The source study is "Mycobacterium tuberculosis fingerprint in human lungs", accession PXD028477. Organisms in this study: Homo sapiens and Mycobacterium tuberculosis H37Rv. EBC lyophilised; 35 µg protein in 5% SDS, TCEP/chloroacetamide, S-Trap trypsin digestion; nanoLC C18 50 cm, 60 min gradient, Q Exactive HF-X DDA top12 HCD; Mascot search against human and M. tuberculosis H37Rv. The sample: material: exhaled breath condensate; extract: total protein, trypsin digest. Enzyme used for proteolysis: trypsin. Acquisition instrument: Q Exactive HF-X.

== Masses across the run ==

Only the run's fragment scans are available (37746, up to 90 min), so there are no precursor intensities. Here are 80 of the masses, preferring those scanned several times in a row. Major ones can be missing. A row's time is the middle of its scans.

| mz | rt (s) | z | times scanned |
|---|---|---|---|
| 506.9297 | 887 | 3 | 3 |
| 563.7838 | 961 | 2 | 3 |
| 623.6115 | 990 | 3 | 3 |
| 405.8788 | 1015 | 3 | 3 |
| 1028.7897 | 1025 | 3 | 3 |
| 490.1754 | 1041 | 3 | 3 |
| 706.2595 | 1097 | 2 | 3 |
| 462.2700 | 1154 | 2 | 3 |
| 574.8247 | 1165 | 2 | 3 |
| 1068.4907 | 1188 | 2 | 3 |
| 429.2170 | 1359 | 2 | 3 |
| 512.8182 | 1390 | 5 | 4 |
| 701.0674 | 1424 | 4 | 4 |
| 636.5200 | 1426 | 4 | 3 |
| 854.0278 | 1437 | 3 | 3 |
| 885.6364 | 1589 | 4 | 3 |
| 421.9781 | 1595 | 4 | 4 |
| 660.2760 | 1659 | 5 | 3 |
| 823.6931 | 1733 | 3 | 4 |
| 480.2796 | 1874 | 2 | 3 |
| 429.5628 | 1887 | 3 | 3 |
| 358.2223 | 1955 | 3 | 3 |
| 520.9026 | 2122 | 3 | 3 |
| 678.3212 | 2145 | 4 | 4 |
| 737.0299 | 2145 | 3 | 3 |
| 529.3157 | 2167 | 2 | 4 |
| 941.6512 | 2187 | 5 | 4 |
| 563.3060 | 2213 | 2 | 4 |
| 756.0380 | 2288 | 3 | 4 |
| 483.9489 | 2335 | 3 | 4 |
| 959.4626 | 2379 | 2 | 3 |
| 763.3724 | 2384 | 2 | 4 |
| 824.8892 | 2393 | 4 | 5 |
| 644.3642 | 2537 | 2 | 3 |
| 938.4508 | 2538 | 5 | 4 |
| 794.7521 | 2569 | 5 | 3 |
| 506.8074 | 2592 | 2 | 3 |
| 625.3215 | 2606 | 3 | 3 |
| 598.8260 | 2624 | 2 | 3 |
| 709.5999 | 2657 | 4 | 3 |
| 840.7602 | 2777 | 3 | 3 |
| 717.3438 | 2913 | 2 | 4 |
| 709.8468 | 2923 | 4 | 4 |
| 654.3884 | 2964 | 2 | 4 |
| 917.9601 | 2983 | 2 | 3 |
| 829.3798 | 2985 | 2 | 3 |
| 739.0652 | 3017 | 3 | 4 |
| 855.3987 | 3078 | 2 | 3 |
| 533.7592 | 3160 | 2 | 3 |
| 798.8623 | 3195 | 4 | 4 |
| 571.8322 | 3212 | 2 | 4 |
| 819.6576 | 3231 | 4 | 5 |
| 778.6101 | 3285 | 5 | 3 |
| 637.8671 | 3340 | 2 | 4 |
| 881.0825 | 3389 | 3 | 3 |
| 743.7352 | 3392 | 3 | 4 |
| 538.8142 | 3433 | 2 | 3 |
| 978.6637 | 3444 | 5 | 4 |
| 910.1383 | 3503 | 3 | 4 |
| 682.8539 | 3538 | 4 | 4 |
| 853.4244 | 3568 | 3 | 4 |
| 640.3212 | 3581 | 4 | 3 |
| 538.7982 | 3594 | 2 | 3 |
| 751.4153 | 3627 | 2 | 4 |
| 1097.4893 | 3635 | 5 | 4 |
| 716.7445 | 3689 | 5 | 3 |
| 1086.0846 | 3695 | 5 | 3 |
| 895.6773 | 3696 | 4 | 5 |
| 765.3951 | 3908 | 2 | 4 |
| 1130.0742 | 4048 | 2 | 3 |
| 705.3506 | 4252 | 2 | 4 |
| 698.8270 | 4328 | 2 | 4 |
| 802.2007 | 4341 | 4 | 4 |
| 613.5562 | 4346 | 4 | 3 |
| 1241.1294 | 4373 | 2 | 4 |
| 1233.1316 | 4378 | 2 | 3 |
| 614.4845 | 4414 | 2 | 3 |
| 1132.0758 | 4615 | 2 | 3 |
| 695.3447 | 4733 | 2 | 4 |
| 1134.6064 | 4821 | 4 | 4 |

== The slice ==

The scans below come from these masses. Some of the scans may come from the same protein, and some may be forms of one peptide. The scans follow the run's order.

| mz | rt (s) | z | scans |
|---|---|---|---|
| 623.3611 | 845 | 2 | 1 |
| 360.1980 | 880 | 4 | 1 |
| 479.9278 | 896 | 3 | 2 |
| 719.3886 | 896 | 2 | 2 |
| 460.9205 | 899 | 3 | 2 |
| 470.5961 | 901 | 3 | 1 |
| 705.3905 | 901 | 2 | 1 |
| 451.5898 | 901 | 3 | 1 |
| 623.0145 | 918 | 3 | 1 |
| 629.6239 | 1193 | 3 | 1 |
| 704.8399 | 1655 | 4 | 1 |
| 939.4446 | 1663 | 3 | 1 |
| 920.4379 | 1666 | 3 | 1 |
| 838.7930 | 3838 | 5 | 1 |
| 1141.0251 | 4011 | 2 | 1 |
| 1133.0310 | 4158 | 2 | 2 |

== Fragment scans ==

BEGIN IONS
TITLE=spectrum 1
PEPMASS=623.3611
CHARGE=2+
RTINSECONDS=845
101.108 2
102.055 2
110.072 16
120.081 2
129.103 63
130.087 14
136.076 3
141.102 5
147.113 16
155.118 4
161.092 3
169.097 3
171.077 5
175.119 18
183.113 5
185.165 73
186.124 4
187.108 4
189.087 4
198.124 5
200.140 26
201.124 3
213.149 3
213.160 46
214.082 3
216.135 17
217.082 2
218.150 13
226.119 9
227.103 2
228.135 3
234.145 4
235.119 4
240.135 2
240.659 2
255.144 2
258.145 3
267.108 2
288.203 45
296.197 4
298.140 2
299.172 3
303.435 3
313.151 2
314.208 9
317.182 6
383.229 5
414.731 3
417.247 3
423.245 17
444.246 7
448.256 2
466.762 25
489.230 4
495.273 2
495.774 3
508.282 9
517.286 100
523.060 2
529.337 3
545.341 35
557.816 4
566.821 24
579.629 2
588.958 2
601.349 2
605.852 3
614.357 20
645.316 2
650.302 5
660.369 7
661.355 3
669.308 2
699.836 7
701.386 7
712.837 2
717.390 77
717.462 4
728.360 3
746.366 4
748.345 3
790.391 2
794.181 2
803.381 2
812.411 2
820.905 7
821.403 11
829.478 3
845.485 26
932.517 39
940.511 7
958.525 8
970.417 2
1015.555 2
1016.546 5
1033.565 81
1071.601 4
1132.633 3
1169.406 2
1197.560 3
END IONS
Peak labels: 175.119 -> y1; 288.203 -> y2; 417.247 -> y3; 545.341 -> y4; 660.369 -> y5; 717.390 -> y6; 845.485 -> y7; 423.245 -> y7++; 932.517 -> y8; 466.762 -> y8++; 1033.565 -> y9; 517.286 -> y9++; 1132.633 -> y10; 566.821 -> y10++; 213.160 -> b2; 314.208 -> b3; 529.337 -> b5; 701.386 -> b7; 829.478 -> b8; 958.525 -> b9; 1071.601 -> b10; 414.731 -> y7-NH3++; 1015.555 -> y9-H2O; 1016.546 -> y9-NH3; 508.282 -> y9-H2O++; 557.816 -> y10-H2O++; 296.197 -> b3-H2O; 383.229 -> b4-H2O; 940.511 -> b9-H2O; 185.165 -> a2; 614.357 -> p-H2O++; 161.092 -> int TS-CO; 171.077 -> int TS-H2O; 183.113 -> int VT-H2O; 186.124 -> int KG; 189.087 -> int TS; 198.124 -> int SK-H2O; 201.124 -> int VT; 216.135 -> int SK; 240.135 -> int KE-H2O; 258.145 -> int KE; 299.172 -> int TSK-H2O; 317.182 -> int TSK; 101.108 -> imm K; 102.055 -> imm E
Assignment: LVTSKGDKELR
Reliability: 99%
Not ruled out: -
From: Fibrinogen alpha chain (FGA, P02671)

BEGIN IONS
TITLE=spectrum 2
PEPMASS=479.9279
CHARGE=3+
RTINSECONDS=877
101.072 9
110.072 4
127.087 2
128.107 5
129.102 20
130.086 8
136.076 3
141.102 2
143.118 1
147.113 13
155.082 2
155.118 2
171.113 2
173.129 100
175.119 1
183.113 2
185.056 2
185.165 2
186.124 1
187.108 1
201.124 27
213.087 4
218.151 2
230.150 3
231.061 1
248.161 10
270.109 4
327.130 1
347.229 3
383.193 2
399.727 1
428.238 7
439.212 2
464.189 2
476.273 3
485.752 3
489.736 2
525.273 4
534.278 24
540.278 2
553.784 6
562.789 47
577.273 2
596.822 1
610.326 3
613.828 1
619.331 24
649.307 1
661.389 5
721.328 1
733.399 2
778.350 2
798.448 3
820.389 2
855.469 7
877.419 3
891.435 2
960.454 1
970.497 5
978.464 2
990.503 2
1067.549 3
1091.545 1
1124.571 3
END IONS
Peak labels: 147.113 -> y1; 248.161 -> y2; 347.229 -> y3; 476.273 -> y4; 661.389 -> y5; 798.448 -> y6; 399.727 -> y6++; 855.469 -> y7; 428.238 -> y7++; 970.497 -> y8; 485.752 -> y8++; 1067.549 -> y9; 534.278 -> y9++; 1124.571 -> y10; 562.789 -> y10++; 619.331 -> y11++; 201.124 -> b2; 1091.545 -> b10; 129.102 -> y1-H2O; 130.086 -> y1-NH3; 230.150 -> y2-H2O; 525.273 -> y9-H2O++; 553.784 -> y10-H2O++; 610.326 -> y11-H2O++; 183.113 -> b2-H2O; 173.129 -> a2; 127.087 -> int GP-CO; 143.118 -> int IG-CO; 155.082 -> int GP; 171.113 -> int IG; 213.087 -> int PD; 270.109 -> int GPD; 327.130 -> int GPDG; 383.193 -> int IGPD; 721.328 -> int PDGHK(cam)E; 110.072 -> imm H
Assignment: TVIGPDGHK(cam)EVTK
Reliability: 90%
Not ruled out: -
From: Fibrinogen alpha chain (FGA, P02671)

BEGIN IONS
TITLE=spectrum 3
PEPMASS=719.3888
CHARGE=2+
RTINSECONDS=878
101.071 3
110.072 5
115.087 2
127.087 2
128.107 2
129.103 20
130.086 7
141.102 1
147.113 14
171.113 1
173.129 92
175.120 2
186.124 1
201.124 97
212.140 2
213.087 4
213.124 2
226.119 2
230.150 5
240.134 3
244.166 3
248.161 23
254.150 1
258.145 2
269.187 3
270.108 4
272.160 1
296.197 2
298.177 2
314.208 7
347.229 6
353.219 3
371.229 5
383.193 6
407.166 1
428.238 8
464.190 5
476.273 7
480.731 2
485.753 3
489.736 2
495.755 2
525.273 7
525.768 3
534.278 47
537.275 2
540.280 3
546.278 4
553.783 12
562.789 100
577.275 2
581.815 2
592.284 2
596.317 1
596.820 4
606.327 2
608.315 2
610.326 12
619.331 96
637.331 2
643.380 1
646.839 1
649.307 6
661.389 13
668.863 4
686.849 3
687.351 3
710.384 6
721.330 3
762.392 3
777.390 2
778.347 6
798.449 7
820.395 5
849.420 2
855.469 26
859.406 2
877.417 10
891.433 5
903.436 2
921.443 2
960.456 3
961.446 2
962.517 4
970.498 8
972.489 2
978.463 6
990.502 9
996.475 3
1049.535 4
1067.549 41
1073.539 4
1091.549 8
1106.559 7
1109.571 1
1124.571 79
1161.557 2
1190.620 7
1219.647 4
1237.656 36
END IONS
Same neutral mass as scan 2, in a different charge state and at about the same time. Recurring here: scan 2's y7++, y8, y8++, y9, y9++, y10, y10++ and y11++.
Peak labels: 147.113 -> y1; 248.161 -> y2; 347.229 -> y3; 476.273 -> y4; 661.389 -> y5; 798.449 -> y6; 855.469 -> y7; 428.238 -> y7++; 970.498 -> y8; 485.753 -> y8++; 1067.549 -> y9; 534.278 -> y9++; 1124.571 -> y10; 562.789 -> y10++; 1237.656 -> y11; 619.331 -> y11++; 668.863 -> y12++; 201.124 -> b2; 314.208 -> b3; 371.229 -> b4; 777.390 -> b8; 1091.549 -> b10; 546.278 -> b10++; 1190.620 -> b11; 129.103 -> y1-H2O; 130.086 -> y1-NH3; 230.150 -> y2-H2O; 643.380 -> y5-H2O; 1049.535 -> y9-H2O; 525.273 -> y9-H2O++; 525.768 -> y9-NH3++; 1106.559 -> y10-H2O; 553.783 -> y10-H2O++; 1219.647 -> y11-H2O; 610.326 -> y11-H2O++; 296.197 -> b3-H2O; 353.219 -> b4-H2O; 1073.539 -> b10-H2O; 537.275 -> b10-H2O++; 637.331 -> b12-H2O++; 173.129 -> a2; 710.384 -> p-H2O++; 171.113 -> int IG; 213.087 -> int PD; 270.108 -> int GPD; 383.193 -> int IGPD; 407.166 -> int PDGH; 592.284 -> int PDGHK(cam); 721.330 -> int PDGHK(cam)E; 110.072 -> imm H
Assignment: TVIGPDGHK(cam)EVTK
Reliability: 90%
Not ruled out: -
From: Fibrinogen alpha chain (FGA, P02671)

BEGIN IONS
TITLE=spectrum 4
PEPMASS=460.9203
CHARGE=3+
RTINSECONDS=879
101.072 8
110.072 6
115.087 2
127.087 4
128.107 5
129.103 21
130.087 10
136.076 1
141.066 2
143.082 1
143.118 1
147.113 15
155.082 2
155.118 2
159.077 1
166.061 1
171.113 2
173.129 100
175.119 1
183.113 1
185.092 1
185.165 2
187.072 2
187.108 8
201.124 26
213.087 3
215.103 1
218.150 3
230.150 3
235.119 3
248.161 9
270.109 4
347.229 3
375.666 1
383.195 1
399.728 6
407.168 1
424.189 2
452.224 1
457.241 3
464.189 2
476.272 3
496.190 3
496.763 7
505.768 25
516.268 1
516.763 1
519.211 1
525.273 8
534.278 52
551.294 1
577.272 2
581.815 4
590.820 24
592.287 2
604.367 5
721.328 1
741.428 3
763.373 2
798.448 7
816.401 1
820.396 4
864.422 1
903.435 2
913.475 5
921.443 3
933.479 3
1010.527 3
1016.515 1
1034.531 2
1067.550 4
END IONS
Compared with scan 2, this peptide measures about 57.02 Da lighter. Shared peaks include scan 2's b2, y1, y2, y3 and y4. Shifted by that mass, divided by the ion's charge: that scan's b10 to 1034.531, y5 to 604.367, y6 to 741.428, y7 to 798.448, y7++ to 399.728.
Peak labels: 147.113 -> y1; 248.161 -> y2; 347.229 -> y3; 476.272 -> y4; 604.367 -> y5; 741.428 -> y6; 798.448 -> y7; 399.728 -> y7++; 913.475 -> y8; 457.241 -> y8++; 1010.527 -> y9; 505.768 -> y9++; 1067.550 -> y10; 534.278 -> y10++; 590.820 -> y11++; 201.124 -> b2; 1034.531 -> b10; 129.103 -> y1-H2O; 130.087 -> y1-NH3; 230.150 -> y2-H2O; 496.763 -> y9-H2O++; 525.273 -> y10-H2O++; 581.815 -> y11-H2O++; 183.113 -> b2-H2O; 1016.515 -> b10-H2O; 173.129 -> a2; 127.087 -> int GP-CO; 143.118 -> int IG-CO; 155.082 -> int GP; 171.113 -> int IG; 185.092 -> int PD-CO; 213.087 -> int PD; 270.109 -> int GPD; 383.195 -> int IGPD; 407.168 -> int PDGH; 452.224 -> int GHKE; 110.072 -> imm H
Assignment: TVIGPDGHKEVTK
Reliability: 99%
Not ruled out: -
From: Fibrinogen alpha chain (FGA, P02671)

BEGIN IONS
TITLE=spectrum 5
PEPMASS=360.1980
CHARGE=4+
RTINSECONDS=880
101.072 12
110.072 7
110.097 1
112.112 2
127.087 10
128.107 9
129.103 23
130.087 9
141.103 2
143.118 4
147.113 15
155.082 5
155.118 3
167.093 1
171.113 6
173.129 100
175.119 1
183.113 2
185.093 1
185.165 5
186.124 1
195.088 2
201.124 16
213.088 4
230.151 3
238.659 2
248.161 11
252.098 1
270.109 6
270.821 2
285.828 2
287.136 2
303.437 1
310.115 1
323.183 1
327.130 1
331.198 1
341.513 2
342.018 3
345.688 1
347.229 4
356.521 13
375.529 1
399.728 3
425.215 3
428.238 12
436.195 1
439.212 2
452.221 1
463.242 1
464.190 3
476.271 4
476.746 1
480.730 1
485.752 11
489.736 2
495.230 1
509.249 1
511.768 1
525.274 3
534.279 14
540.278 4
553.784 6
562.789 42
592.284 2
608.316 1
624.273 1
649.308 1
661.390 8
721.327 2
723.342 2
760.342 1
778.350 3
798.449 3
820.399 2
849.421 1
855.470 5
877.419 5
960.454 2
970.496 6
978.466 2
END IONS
Same neutral mass as scan 3, in a different charge state and at about the same time. The peaks in common include scan 3's y5, y6, y7, y7++, y8, y8++, y9++ and y10++.
Peak labels: 147.113 -> y1; 248.161 -> y2; 347.229 -> y3; 476.271 -> y4; 661.390 -> y5; 331.198 -> y5++; 798.449 -> y6; 399.728 -> y6++; 855.470 -> y7; 428.238 -> y7++; 285.828 -> y7+++; 970.496 -> y8; 485.752 -> y8++; 534.279 -> y9++; 356.521 -> y9+++; 562.789 -> y10++; 375.529 -> y10+++; 201.124 -> b2; 129.103 -> y1-H2O; 130.087 -> y1-NH3; 230.151 -> y2-H2O; 476.746 -> y8-H2O++; 525.274 -> y9-H2O++; 553.784 -> y10-H2O++; 183.113 -> b2-H2O; 173.129 -> a2; 127.087 -> int GP-CO; 143.118 -> int IG-CO; 155.082 -> int GP; 167.093 -> int GH-CO; 171.113 -> int IG; 185.093 -> int PD-CO; 195.088 -> int GH; 213.088 -> int PD; 270.109 -> int GPD; 310.115 -> int DGH; 323.183 -> int HK(cam); 327.130 -> int GPDG; 495.230 -> int DGHK(cam); 509.249 -> int GHK(cam)E; 592.284 -> int PDGHK(cam); 721.327 -> int PDGHK(cam)E; 110.072 -> imm H
Assignment: TVIGPDGHK(cam)EVTK
Reliability: 75%
Not ruled out: -
From: Fibrinogen alpha chain (FGA, P02671), if the peptide is right

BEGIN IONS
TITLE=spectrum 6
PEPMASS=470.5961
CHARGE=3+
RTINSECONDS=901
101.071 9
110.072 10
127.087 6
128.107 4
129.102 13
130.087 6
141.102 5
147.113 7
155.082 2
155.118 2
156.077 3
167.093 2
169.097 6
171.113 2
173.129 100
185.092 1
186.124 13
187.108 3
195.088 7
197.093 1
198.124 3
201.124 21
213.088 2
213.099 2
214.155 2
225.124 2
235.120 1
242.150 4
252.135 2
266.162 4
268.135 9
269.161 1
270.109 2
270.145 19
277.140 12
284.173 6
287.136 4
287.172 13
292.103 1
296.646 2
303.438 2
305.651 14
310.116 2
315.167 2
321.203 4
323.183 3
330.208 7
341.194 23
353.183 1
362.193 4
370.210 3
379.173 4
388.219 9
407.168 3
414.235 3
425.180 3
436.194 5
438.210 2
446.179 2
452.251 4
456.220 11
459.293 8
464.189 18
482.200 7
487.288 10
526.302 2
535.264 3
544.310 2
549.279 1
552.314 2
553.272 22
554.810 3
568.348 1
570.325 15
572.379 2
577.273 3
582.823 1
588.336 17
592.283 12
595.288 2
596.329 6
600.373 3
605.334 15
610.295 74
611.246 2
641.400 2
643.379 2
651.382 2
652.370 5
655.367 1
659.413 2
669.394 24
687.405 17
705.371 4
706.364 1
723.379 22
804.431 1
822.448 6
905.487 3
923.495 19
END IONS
Peak labels: 147.113 -> y1; 284.173 -> y2; 341.194 -> y3; 456.220 -> y4; 553.272 -> y5; 277.140 -> y5++; 610.295 -> y6; 305.651 -> y6++; 723.379 -> y7; 362.193 -> y7++; 822.448 -> y8; 923.495 -> y9; 554.810 -> y10++; 370.210 -> y10+++; 605.334 -> y11++; 201.124 -> b2; 487.288 -> b4; 588.336 -> b5; 687.405 -> b6; 129.102 -> y1-H2O; 130.087 -> y1-NH3; 266.162 -> y2-H2O; 323.183 -> y3-H2O; 438.210 -> y4-H2O; 535.264 -> y5-H2O; 268.135 -> y5-H2O++; 592.283 -> y6-H2O; 296.646 -> y6-H2O++; 705.371 -> y7-H2O; 804.431 -> y8-H2O; 905.487 -> y9-H2O; 596.329 -> y11-H2O++; 570.325 -> b5-H2O; 669.394 -> b6-H2O; 173.129 -> a2; 459.293 -> a4; 659.413 -> a6; 127.087 -> int GP-CO; 155.082 -> int GP; 167.093 -> int GH-CO; 171.113 -> int IG; 185.092 -> int PD-CO; 195.088 -> int GH; 213.088 -> int PD; 269.161 -> int TK(cam)-H2O; 270.109 -> int GPD; 287.172 -> int TK(cam); 310.116 -> int DGH; 388.219 -> int TK(cam)T; 407.168 -> int PDGH; 110.072 -> imm H
Assignment: TVTK(cam)TVIGPDGHK
Reliability: 75%
Not ruled out: -
From: Fibrinogen alpha chain (FGA, P02671), if the peptide is right

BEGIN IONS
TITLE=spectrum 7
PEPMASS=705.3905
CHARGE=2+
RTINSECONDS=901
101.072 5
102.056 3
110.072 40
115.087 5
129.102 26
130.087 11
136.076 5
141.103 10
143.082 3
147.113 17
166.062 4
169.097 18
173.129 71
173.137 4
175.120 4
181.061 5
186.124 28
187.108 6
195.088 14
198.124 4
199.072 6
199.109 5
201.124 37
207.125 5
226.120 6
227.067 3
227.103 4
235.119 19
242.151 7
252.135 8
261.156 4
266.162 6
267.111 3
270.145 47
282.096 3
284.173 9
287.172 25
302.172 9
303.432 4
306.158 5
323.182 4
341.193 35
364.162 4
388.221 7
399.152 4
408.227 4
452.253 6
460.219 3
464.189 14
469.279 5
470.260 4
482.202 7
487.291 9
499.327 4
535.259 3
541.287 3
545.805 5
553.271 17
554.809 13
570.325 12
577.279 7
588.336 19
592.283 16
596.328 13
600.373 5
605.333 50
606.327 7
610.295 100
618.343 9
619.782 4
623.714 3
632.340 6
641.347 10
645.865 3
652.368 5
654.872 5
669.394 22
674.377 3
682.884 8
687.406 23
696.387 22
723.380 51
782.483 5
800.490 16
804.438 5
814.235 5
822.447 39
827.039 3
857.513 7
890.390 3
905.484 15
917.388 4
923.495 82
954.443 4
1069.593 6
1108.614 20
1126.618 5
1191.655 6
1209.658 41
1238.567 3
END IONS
Peak labels: 147.113 -> y1; 284.173 -> y2; 341.193 -> y3; 553.271 -> y5; 610.295 -> y6; 723.380 -> y7; 822.447 -> y8; 923.495 -> y9; 1108.614 -> y10; 554.809 -> y10++; 1209.658 -> y11; 605.333 -> y11++; 654.872 -> y12++; 201.124 -> b2; 302.172 -> b3; 487.291 -> b4; 588.336 -> b5; 687.406 -> b6; 800.490 -> b7; 857.513 -> b8; 1069.593 -> b10; 1126.618 -> b11; 632.340 -> b12++; 129.102 -> y1-H2O; 130.087 -> y1-NH3; 266.162 -> y2-H2O; 323.182 -> y3-H2O; 535.259 -> y5-H2O; 592.283 -> y6-H2O; 804.438 -> y8-H2O; 905.484 -> y9-H2O; 545.805 -> y10-H2O++; 1191.655 -> y11-H2O; 596.328 -> y11-H2O++; 645.865 -> y12-H2O++; 469.279 -> b4-H2O; 470.260 -> b4-NH3; 570.325 -> b5-H2O; 669.394 -> b6-H2O; 782.483 -> b7-H2O; 173.129 -> a2; 696.387 -> p-H2O++; 195.088 -> int GH; 287.172 -> int TK(cam); 388.221 -> int TK(cam)T; 499.327 -> int K(cam)TVI; 110.072 -> imm H
Assignment: TVTK(cam)TVIGPDGHK
Reliability: 90%
Not ruled out: -
From: Fibrinogen alpha chain (FGA, P02671)

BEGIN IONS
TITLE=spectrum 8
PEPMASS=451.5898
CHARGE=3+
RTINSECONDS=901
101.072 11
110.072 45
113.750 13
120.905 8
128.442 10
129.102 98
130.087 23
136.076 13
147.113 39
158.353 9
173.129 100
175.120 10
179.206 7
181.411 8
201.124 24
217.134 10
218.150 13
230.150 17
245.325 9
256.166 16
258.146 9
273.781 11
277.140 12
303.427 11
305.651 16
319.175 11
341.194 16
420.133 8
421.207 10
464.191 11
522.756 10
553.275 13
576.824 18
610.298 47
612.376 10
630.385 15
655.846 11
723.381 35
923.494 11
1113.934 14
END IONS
Compared with scan 7, the neutral mass is about 57.02 Da lighter. Recurring here: scan 7's b2, y1, y3, y5, y6, y7 and y9. Moved by the same mass, divided by the ion's charge: scan 7's b6 to 630.385, y11++ to 576.824.
Peak labels: 147.113 -> y1; 341.194 -> y3; 553.275 -> y5; 277.140 -> y5++; 610.298 -> y6; 305.651 -> y6++; 723.381 -> y7; 923.494 -> y9; 576.824 -> y11++; 201.124 -> b2; 630.385 -> b6; 129.102 -> y1-H2O; 130.087 -> y1-NH3; 612.376 -> b6-H2O; 173.129 -> a2; 230.150 -> int TK; 110.072 -> imm H
Assignment: TVTKTVIGPDGHK
Reliability: 99%
Not ruled out: -
From: Fibrinogen alpha chain (FGA, P02671)

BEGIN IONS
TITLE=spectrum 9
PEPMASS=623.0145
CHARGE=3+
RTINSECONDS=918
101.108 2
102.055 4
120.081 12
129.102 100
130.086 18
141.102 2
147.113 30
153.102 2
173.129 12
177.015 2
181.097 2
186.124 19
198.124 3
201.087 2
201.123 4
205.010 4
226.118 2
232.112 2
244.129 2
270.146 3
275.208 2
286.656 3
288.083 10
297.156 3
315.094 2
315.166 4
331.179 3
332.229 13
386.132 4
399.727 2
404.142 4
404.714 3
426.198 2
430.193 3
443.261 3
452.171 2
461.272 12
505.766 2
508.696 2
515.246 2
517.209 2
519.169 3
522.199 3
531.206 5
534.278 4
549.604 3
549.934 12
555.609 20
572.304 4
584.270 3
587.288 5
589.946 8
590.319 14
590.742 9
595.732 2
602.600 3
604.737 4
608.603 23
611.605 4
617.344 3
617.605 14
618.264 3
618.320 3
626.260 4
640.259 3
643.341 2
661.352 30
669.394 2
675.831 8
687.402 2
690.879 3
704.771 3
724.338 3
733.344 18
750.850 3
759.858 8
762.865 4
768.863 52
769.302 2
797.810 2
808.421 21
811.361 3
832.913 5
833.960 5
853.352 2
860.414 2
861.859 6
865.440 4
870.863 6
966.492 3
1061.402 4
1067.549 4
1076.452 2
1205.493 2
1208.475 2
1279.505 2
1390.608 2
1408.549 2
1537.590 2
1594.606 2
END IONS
Peak labels: 147.113 -> y1; 399.727 -> y7++; 505.766 -> y9++; 1067.549 -> y10; 534.278 -> y10++; 690.879 -> y13++; 833.960 -> y15++; 201.123 -> b2; 687.402 -> b6; 129.102 -> y1-H2O; 130.086 -> y1-NH3; 669.394 -> b6-H2O; 173.129 -> a2; 617.344 -> p-NH3+++; 101.108 -> imm K; 102.055 -> imm E
Assignment: TVTK(cam)TVIGPDGHKEVTK
Reliability: 40%
Not ruled out: -
From: Fibrinogen alpha chain (FGA, P02671), if the peptide is right

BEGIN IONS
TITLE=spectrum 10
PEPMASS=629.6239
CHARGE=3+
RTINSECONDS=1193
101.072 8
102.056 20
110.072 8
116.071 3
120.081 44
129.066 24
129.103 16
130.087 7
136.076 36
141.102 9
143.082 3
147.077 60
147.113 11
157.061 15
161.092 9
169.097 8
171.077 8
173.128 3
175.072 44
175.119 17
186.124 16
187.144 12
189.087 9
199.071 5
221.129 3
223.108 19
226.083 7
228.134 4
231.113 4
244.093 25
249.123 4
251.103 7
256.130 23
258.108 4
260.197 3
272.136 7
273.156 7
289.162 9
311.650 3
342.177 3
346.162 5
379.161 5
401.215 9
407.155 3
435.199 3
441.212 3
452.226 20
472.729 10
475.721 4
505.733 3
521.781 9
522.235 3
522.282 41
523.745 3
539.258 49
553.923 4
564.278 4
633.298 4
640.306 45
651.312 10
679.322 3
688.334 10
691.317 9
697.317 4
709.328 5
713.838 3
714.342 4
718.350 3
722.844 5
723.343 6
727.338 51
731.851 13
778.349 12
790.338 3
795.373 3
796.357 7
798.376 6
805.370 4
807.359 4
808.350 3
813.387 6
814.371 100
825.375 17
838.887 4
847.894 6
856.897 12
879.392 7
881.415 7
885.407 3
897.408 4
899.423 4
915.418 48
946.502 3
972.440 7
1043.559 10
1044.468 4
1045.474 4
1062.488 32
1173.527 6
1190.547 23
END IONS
Peak labels: 175.119 -> y1; 289.162 -> y2; 452.226 -> y3; 539.258 -> y4; 640.306 -> y5; 727.338 -> y6; 814.371 -> y7; 915.418 -> y8; 1062.488 -> y9; 1190.547 -> y10; 688.334 -> y11++; 731.851 -> y12++; 813.387 -> y13++; 856.897 -> y14++; 175.072 -> b2; 697.317 -> b6; 825.375 -> b7; 972.440 -> b8; 272.136 -> y2-NH3; 435.199 -> y3-NH3; 522.235 -> y4-NH3; 311.650 -> y5-H2O++; 709.328 -> y6-H2O; 796.357 -> y7-H2O; 897.408 -> y8-H2O; 1044.468 -> y9-H2O; 1173.527 -> y10-NH3; 722.844 -> y12-H2O++; 723.343 -> y12-NH3++; 847.894 -> y14-H2O++; 157.061 -> b2-H2O; 244.093 -> b3-H2O; 407.155 -> b4-H2O; 807.359 -> b7-H2O; 808.350 -> b7-NH3; 147.077 -> a2; 161.092 -> int TS-CO; 171.077 -> int TS-H2O; 189.087 -> int TS; 221.129 -> int FT-CO; 223.108 -> int SY-CO; 231.113 -> int FT-H2O; 249.123 -> int FT; 251.103 -> int SY; 273.156 -> int SK(cam); 401.215 -> int SK(cam)Q; 564.278 -> int YSK(cam)Q; 101.072 -> imm Q; 120.081 -> imm F; 136.076 -> imm Y; 1045.474 -> y9-H2O M+1
Assignment: SSSYSK(cam)QFTSSTSYNR
Reliability: 90%
Not ruled out: -
From: Fibrinogen alpha chain (FGA, P02671)

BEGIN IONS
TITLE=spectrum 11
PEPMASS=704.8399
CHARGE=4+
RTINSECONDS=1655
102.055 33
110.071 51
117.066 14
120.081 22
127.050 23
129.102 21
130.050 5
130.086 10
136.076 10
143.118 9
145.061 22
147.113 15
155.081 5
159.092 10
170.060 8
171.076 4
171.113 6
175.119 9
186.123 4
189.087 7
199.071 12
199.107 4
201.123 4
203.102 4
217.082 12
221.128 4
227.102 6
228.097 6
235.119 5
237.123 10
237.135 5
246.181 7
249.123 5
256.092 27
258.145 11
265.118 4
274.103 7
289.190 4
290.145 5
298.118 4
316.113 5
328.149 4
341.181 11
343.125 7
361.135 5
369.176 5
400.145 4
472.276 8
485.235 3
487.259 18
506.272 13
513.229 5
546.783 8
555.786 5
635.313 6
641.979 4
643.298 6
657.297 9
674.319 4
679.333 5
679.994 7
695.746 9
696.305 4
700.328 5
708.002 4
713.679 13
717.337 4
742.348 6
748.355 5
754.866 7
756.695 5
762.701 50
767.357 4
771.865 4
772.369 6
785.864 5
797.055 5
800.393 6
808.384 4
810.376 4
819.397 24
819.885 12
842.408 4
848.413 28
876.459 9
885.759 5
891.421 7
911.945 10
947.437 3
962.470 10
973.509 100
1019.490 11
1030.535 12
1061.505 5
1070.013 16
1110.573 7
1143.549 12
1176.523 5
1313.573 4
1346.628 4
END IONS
Peak labels: 175.119 -> y1; 506.272 -> y4; 635.313 -> y5; 876.459 -> y8; 973.509 -> y9; 487.259 -> y9++; 1110.573 -> y10; 555.786 -> y10++; 754.866 -> y14++; 911.945 -> y16++; 962.470 -> y17++; 641.979 -> y17+++; 1019.490 -> y18++; 679.994 -> y18+++; 1070.013 -> y19++; 713.679 -> y19+++; 1143.549 -> y20++; 762.701 -> y20+++; 800.393 -> y21+++; 848.413 -> y23+++; 891.421 -> y24+++; 145.061 -> b2; 274.103 -> b3; 361.135 -> b4; 546.783 -> y10-H2O++; 810.376 -> y15-H2O++; 1061.505 -> y19-NH3++; 127.050 -> b2-H2O; 256.092 -> b3-H2O; 343.125 -> b4-H2O; 400.145 -> b5-H2O; 513.229 -> b6-H2O; 117.066 -> a2; 700.328 -> p-H2O++++; 143.118 -> int GI-CO; 155.081 -> int PG; 171.113 -> int GI; 189.087 -> int SE-CO; 199.071 -> int SE-H2O; 217.082 -> int SE; 221.128 -> int FT-CO; 235.119 -> int HP; 249.123 -> int FT; 258.145 -> int SGI; 102.055 -> imm E; 110.071 -> imm H; 120.081 -> imm F
Assignment: GSESGIFTNTK(cam)ESSSHHPGIAEFPSR
Reliability: 75%
Not ruled out: -
From: Fibrinogen alpha chain (FGA, P02671), if the peptide is right

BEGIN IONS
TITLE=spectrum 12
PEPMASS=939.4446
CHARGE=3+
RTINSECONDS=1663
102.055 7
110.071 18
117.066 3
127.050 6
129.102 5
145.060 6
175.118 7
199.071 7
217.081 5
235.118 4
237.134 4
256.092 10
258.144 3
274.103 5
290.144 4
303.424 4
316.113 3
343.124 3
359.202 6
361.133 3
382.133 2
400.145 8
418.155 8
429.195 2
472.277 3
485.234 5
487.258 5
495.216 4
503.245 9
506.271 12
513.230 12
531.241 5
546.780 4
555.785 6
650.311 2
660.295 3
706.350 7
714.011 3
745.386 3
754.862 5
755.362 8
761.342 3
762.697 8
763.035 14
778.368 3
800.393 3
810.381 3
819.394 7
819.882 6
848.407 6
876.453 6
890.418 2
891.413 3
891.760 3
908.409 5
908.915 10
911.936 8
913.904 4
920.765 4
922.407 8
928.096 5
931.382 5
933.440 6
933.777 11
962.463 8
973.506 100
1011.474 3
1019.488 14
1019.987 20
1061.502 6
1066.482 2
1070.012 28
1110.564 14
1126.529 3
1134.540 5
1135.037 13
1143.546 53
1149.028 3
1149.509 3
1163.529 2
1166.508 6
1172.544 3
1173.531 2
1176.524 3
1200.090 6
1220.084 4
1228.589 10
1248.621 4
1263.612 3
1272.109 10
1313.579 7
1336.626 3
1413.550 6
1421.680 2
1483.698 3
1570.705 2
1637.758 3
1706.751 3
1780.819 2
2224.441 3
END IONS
Peak labels: 175.118 -> y1; 359.202 -> y3; 506.271 -> y4; 706.350 -> y6; 876.453 -> y8; 973.506 -> y9; 487.258 -> y9++; 1110.564 -> y10; 555.785 -> y10++; 1421.680 -> y13; 754.862 -> y14++; 1637.758 -> y15; 819.394 -> y15++; 911.936 -> y16++; 962.463 -> y17++; 1019.488 -> y18++; 1070.012 -> y19++; 1143.546 -> y20++; 1200.090 -> y21++; 1228.589 -> y22++; 1272.109 -> y23++; 848.407 -> y23+++; 1336.626 -> y24++; 145.060 -> b2; 274.103 -> b3; 361.133 -> b4; 418.155 -> b5; 531.241 -> b6; 1706.751 -> b16; 922.407 -> b17++; 546.780 -> y10-H2O++; 810.381 -> y15-H2O++; 1061.502 -> y19-NH3++; 1134.540 -> y20-H2O++; 1135.037 -> y20-NH3++; 1220.084 -> y22-NH3++; 1263.612 -> y23-NH3++; 127.050 -> b2-H2O; 256.092 -> b3-H2O; 343.124 -> b4-H2O; 400.145 -> b5-H2O; 513.230 -> b6-H2O; 660.295 -> b7-H2O; 761.342 -> b8-H2O; 913.904 -> b17-NH3++; 117.066 -> a2; 503.245 -> a6; 933.440 -> p-H2O+++; 933.777 -> p-NH3+++; 199.071 -> int SE-H2O; 217.081 -> int SE; 235.118 -> int HP; 258.144 -> int SGI; 429.195 -> int HHPG; 102.055 -> imm E; 110.071 -> imm H; 755.362 -> y14++ M+1; 1019.987 -> y18++ M+1
Assignment: GSESGIFTNTK(cam)ESSSHHPGIAEFPSR
Reliability: 90%
Not ruled out: -
From: Fibrinogen alpha chain (FGA, P02671)

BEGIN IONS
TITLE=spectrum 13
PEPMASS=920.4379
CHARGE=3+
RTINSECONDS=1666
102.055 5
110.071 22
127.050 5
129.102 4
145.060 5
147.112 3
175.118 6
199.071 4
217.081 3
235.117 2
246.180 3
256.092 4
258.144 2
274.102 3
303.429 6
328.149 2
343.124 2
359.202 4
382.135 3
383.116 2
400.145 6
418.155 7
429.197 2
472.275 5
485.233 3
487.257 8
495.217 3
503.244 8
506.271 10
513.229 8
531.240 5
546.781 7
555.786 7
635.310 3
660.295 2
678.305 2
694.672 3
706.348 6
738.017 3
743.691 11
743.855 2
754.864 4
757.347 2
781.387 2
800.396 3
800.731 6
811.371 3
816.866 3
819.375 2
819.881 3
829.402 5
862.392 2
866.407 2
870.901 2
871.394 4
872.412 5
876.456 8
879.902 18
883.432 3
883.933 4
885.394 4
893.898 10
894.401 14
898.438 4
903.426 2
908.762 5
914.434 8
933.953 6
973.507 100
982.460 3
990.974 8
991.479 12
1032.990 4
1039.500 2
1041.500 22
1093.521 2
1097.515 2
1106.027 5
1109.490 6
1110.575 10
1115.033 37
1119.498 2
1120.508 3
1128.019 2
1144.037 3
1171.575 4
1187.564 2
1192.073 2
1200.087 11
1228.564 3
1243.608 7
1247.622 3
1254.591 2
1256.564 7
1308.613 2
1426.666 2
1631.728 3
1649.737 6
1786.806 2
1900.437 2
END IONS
Compared with scan 12, this peptide measures about 57.02 Da lighter. The peaks in common include scan 12's y4, y6, y8, y9, y9++, y10, y10++ and y14++. Moved by the same mass, divided by the ion's charge: scan 12's b16 to 1649.737, b17++ to 893.898, y16++ to 883.432, y17++ to 933.953, y18++ to 990.974.
Peak labels: 175.118 -> y1; 359.202 -> y3; 506.271 -> y4; 635.310 -> y5; 706.348 -> y6; 876.456 -> y8; 973.507 -> y9; 487.257 -> y9++; 1110.575 -> y10; 555.786 -> y10++; 1247.622 -> y11; 754.864 -> y14++; 883.432 -> y16++; 933.953 -> y17++; 990.974 -> y18++; 1041.500 -> y19++; 1115.033 -> y20++; 1171.575 -> y21++; 1200.087 -> y22++; 1243.608 -> y23++; 829.402 -> y23+++; 872.412 -> y24+++; 145.060 -> b2; 274.102 -> b3; 418.155 -> b5; 531.240 -> b6; 678.305 -> b7; 1649.737 -> b16; 1786.806 -> b17; 893.898 -> b17++; 546.781 -> y10-H2O++; 982.460 -> y18-NH3++; 1032.990 -> y19-NH3++; 1106.027 -> y20-H2O++; 127.050 -> b2-H2O; 256.092 -> b3-H2O; 343.124 -> b4-H2O; 400.145 -> b5-H2O; 513.229 -> b6-H2O; 660.295 -> b7-H2O; 1631.728 -> b16-H2O; 885.394 -> b17-NH3++; 503.244 -> a6; 914.434 -> p-H2O+++; 199.071 -> int SE-H2O; 217.081 -> int SE; 235.117 -> int HP; 258.144 -> int KE; 429.197 -> int HHPG; 102.055 -> imm E; 110.071 -> imm H; 883.933 -> y16++ M+1; 894.401 -> b17++ M+1; 991.479 -> y18++ M+1
Assignment: GSESGIFTNTKESSSHHPGIAEFPSR
Reliability: 99%
Not ruled out: -
From: Fibrinogen alpha chain (FGA, P02671)

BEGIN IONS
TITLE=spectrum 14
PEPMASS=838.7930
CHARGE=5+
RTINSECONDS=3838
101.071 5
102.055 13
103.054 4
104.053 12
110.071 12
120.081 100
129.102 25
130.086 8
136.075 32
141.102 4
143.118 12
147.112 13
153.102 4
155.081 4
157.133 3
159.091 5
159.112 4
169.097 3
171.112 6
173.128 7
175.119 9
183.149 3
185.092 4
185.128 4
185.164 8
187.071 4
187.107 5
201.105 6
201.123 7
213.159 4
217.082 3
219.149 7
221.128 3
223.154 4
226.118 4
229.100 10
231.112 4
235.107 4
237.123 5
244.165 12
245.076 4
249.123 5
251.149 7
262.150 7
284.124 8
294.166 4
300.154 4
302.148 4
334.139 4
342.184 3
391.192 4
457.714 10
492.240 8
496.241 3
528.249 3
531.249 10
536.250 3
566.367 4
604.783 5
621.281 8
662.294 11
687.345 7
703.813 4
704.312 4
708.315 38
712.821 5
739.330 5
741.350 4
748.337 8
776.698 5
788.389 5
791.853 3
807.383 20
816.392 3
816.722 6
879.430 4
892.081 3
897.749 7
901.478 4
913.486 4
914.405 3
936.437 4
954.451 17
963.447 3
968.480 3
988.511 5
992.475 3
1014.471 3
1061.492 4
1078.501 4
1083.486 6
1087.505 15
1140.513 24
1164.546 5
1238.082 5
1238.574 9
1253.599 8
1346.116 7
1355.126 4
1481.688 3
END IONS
Peak labels: 175.119 -> y1; 262.150 -> y2; 391.192 -> y3; 492.240 -> y4; 621.281 -> y5; 708.315 -> y6; 807.383 -> y7; 954.451 -> y8; 1083.486 -> y9; 1140.513 -> y10; 1253.599 -> y11; 1481.688 -> y13; 741.350 -> y13++; 294.166 -> b2; 457.714 -> b8++; 1061.492 -> b9; 531.249 -> b9++; 604.783 -> b10++; 662.294 -> b11++; 712.821 -> b12++; 748.337 -> b13++; 791.853 -> b14++; 963.447 -> b17++; 1087.505 -> b19++; 1164.546 -> b21++; 776.698 -> b21+++; 1238.082 -> b22++; 1355.126 -> b24++; 936.437 -> y8-H2O; 703.813 -> b12-H2O++; 704.312 -> b12-NH3++; 739.330 -> b13-H2O++; 1078.501 -> b19-H2O++; 1346.116 -> b24-H2O++; 143.118 -> int LG-CO; 155.081 -> int PG; 159.112 -> int VS-CO; 169.097 -> int VS-H2O; 171.112 -> int LG; 185.092 -> int SP; 187.071 -> int GE; 187.107 -> int VS; 201.105 -> int PM-CO; 217.082 -> int DT; 221.128 -> int TF-CO; 229.100 -> int PM; 231.112 -> int TF-H2O; 235.107 -> int FS; 245.076 -> int DE; 249.123 -> int TF; 300.154 -> int LGE; 302.148 -> int FPG; 334.139 -> int GEF; 342.184 -> int PML; 528.249 -> int PMLGE; 536.250 -> int PGFFS; 102.055 -> imm E; 104.053 -> imm M; 110.071 -> imm H; 120.081 -> imm F; 1238.574 -> b22++ M+1
Assignment: HRHPDEAAFFDTASTGK(cam)TFPGFFSPMLGEFVSETESR
Reliability: 70%
Not ruled out: -
From: Fibrinogen alpha chain (FGA, P02671), if the peptide is right

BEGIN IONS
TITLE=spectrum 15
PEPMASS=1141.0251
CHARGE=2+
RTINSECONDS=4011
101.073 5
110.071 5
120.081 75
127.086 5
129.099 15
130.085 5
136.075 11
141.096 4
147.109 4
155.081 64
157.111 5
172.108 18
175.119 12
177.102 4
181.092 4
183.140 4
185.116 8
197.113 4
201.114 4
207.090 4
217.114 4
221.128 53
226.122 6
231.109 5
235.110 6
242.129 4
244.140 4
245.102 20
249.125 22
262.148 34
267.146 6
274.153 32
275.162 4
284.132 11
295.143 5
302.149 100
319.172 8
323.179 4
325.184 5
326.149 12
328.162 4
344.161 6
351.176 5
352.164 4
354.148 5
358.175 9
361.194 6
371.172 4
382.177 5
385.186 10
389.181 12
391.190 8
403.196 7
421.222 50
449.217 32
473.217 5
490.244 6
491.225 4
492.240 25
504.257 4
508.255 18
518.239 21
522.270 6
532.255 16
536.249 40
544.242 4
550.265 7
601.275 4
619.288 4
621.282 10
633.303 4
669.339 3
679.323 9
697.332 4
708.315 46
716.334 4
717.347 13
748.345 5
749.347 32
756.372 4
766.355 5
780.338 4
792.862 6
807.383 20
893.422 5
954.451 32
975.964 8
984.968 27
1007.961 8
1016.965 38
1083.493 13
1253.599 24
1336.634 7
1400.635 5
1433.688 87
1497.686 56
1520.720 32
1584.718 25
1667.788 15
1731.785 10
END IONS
Peak labels: 175.119 -> y1; 262.148 -> y2; 391.190 -> y3; 492.240 -> y4; 621.282 -> y5; 708.315 -> y6; 807.383 -> y7; 954.451 -> y8; 1083.493 -> y9; 1253.599 -> y11; 1400.635 -> y12; 1497.686 -> y13; 749.347 -> y13++; 1584.718 -> y14; 792.862 -> y14++; 1731.785 -> y15; 1016.965 -> y18++; 249.125 -> b2; 403.196 -> b4; 550.265 -> b5; 697.332 -> b6; 244.140 -> y2-H2O; 1336.634 -> y12-CH4SO; 1433.688 -> y13-CH4SO; 717.347 -> y13-CH4SO++; 1520.720 -> y14-CH4SO; 1667.788 -> y15-CH4SO; 984.968 -> y18-CH4SO++; 1007.961 -> y18-H2O++; 328.162 -> b3-H2O; 385.186 -> b4-H2O; 532.255 -> b5-H2O; 679.323 -> b6-H2O; 766.355 -> b7-H2O; 221.128 -> a2; 522.270 -> a5; 669.339 -> a6; 127.086 -> int PG-CO; 155.081 -> int PG; 267.146 -> int FF-CO; 295.143 -> int FF; 302.149 -> int FPG; 352.164 -> int GFF; 382.177 -> int FFS; 449.217 -> int FPGF; 536.249 -> int PGFFS; 544.242 -> int PM(ox)LGE; 633.303 -> int PGFFSP; 120.081 -> imm F
Assignment: TFPGFFSPM(ox)LGEFVSETESR
Reliability: 99%
Not ruled out: -
From: Fibrinogen alpha chain (FGA, P02671)

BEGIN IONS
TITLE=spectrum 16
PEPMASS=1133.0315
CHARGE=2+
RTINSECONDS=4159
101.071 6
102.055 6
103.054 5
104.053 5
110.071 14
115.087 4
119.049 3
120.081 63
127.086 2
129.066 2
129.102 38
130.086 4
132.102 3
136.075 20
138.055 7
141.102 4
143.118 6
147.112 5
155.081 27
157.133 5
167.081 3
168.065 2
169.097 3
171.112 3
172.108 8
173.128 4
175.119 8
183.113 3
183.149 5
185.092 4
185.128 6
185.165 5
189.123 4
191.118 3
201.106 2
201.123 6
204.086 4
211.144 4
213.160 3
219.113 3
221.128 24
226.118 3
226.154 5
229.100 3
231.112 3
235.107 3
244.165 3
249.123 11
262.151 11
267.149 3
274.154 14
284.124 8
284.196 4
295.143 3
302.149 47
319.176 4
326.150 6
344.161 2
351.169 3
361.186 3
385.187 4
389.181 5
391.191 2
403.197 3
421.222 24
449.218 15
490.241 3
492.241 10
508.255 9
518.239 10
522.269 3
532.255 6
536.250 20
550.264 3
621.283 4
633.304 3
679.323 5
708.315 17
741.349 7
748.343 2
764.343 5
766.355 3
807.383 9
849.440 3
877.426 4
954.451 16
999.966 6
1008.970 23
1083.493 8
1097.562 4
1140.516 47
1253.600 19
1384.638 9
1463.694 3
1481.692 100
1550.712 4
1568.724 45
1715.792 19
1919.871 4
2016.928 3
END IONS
Against scan 15, the neutral mass is about 15.99 Da lighter. Recurring here: that scan's y3, y4, y5, y6, y7, y8, y9 and y11. Moved by the same mass, divided by the ion's charge: that scan's y12 to 1384.638, y13 to 1481.692, y13++ to 741.349, y14 to 1568.724, y15 to 1715.792.
Peak labels: 175.119 -> y1; 262.151 -> y2; 391.191 -> y3; 492.241 -> y4; 621.283 -> y5; 708.315 -> y6; 807.383 -> y7; 954.451 -> y8; 1083.493 -> y9; 1140.516 -> y10; 1253.600 -> y11; 1384.638 -> y12; 1481.692 -> y13; 741.349 -> y13++; 1568.724 -> y14; 1715.792 -> y15; 1919.871 -> y17; 2016.928 -> y18; 1008.970 -> y18++; 249.123 -> b2; 403.197 -> b4; 550.264 -> b5; 1463.694 -> y13-H2O; 1550.712 -> y14-H2O; 999.966 -> y18-H2O++; 231.112 -> b2-H2O; 385.187 -> b4-H2O; 532.255 -> b5-H2O; 679.323 -> b6-H2O; 766.355 -> b7-H2O; 221.128 -> a2; 522.269 -> a5; 127.086 -> int PG-CO; 143.118 -> int LG-CO; 155.081 -> int PG; 167.081 -> int SP-H2O; 171.112 -> int LG; 185.092 -> int SP; 201.106 -> int PM-CO; 229.100 -> int PM; 235.107 -> int FS; 267.149 -> int FF-CO; 295.143 -> int FF; 302.149 -> int FPG; 449.218 -> int FPGF; 536.250 -> int PGFFS; 633.304 -> int PGFFSP; 102.055 -> imm E; 104.053 -> imm M; 120.081 -> imm F
Assignment: TFPGFFSPMLGEFVSETESR
Reliability: 99%
Not ruled out: -
From: Fibrinogen alpha chain (FGA, P02671)

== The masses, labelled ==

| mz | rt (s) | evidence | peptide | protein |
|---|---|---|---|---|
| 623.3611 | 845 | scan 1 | LVTSKGDKELR | FGA |
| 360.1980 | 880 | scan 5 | TVIGPDGHK(cam)EVTK (uncertain) | FGA, if the peptide is right |
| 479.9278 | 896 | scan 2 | TVIGPDGHK(cam)EVTK | FGA |
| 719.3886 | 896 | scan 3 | TVIGPDGHK(cam)EVTK | FGA |
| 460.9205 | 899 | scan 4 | TVIGPDGHKEVTK | FGA |
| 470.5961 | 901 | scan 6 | TVTK(cam)TVIGPDGHK (uncertain) | FGA, if the peptide is right |
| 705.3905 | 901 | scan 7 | TVTK(cam)TVIGPDGHK | FGA |
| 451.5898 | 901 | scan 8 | TVTKTVIGPDGHK | FGA |
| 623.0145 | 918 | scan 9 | TVTK(cam)TVIGPDGHKEVTK (only a guess) | FGA, if the peptide is right |
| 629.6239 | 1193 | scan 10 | SSSYSK(cam)QFTSSTSYNR | FGA |
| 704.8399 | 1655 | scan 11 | GSESGIFTNTK(cam)ESSSHHPGIAEFPSR (uncertain) | FGA, if the peptide is right |
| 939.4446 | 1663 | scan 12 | GSESGIFTNTK(cam)ESSSHHPGIAEFPSR | FGA |
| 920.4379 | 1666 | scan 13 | GSESGIFTNTKESSSHHPGIAEFPSR | FGA |
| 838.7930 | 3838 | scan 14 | HRHPDEAAFFDTASTGK(cam)TFPGFFSPMLGEFVSETESR (uncertain) | FGA, if the peptide is right |
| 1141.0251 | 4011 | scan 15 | TFPGFFSPM(ox)LGEFVSETESR | FGA |
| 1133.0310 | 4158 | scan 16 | TFPGFFSPMLGEFVSETESR | FGA |

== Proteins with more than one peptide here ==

- Scans 1, 2, 3, 4, 7, 8, 10, 12, 13, 15 and 16: 6 peptides of Fibrinogen alpha chain (FGA, P02671). These scans cover residues 433-443, 464-480, 528-573 and 576-591 of its 866 residues. Scans 5, 6, 9, 11 and 14 may belong here too.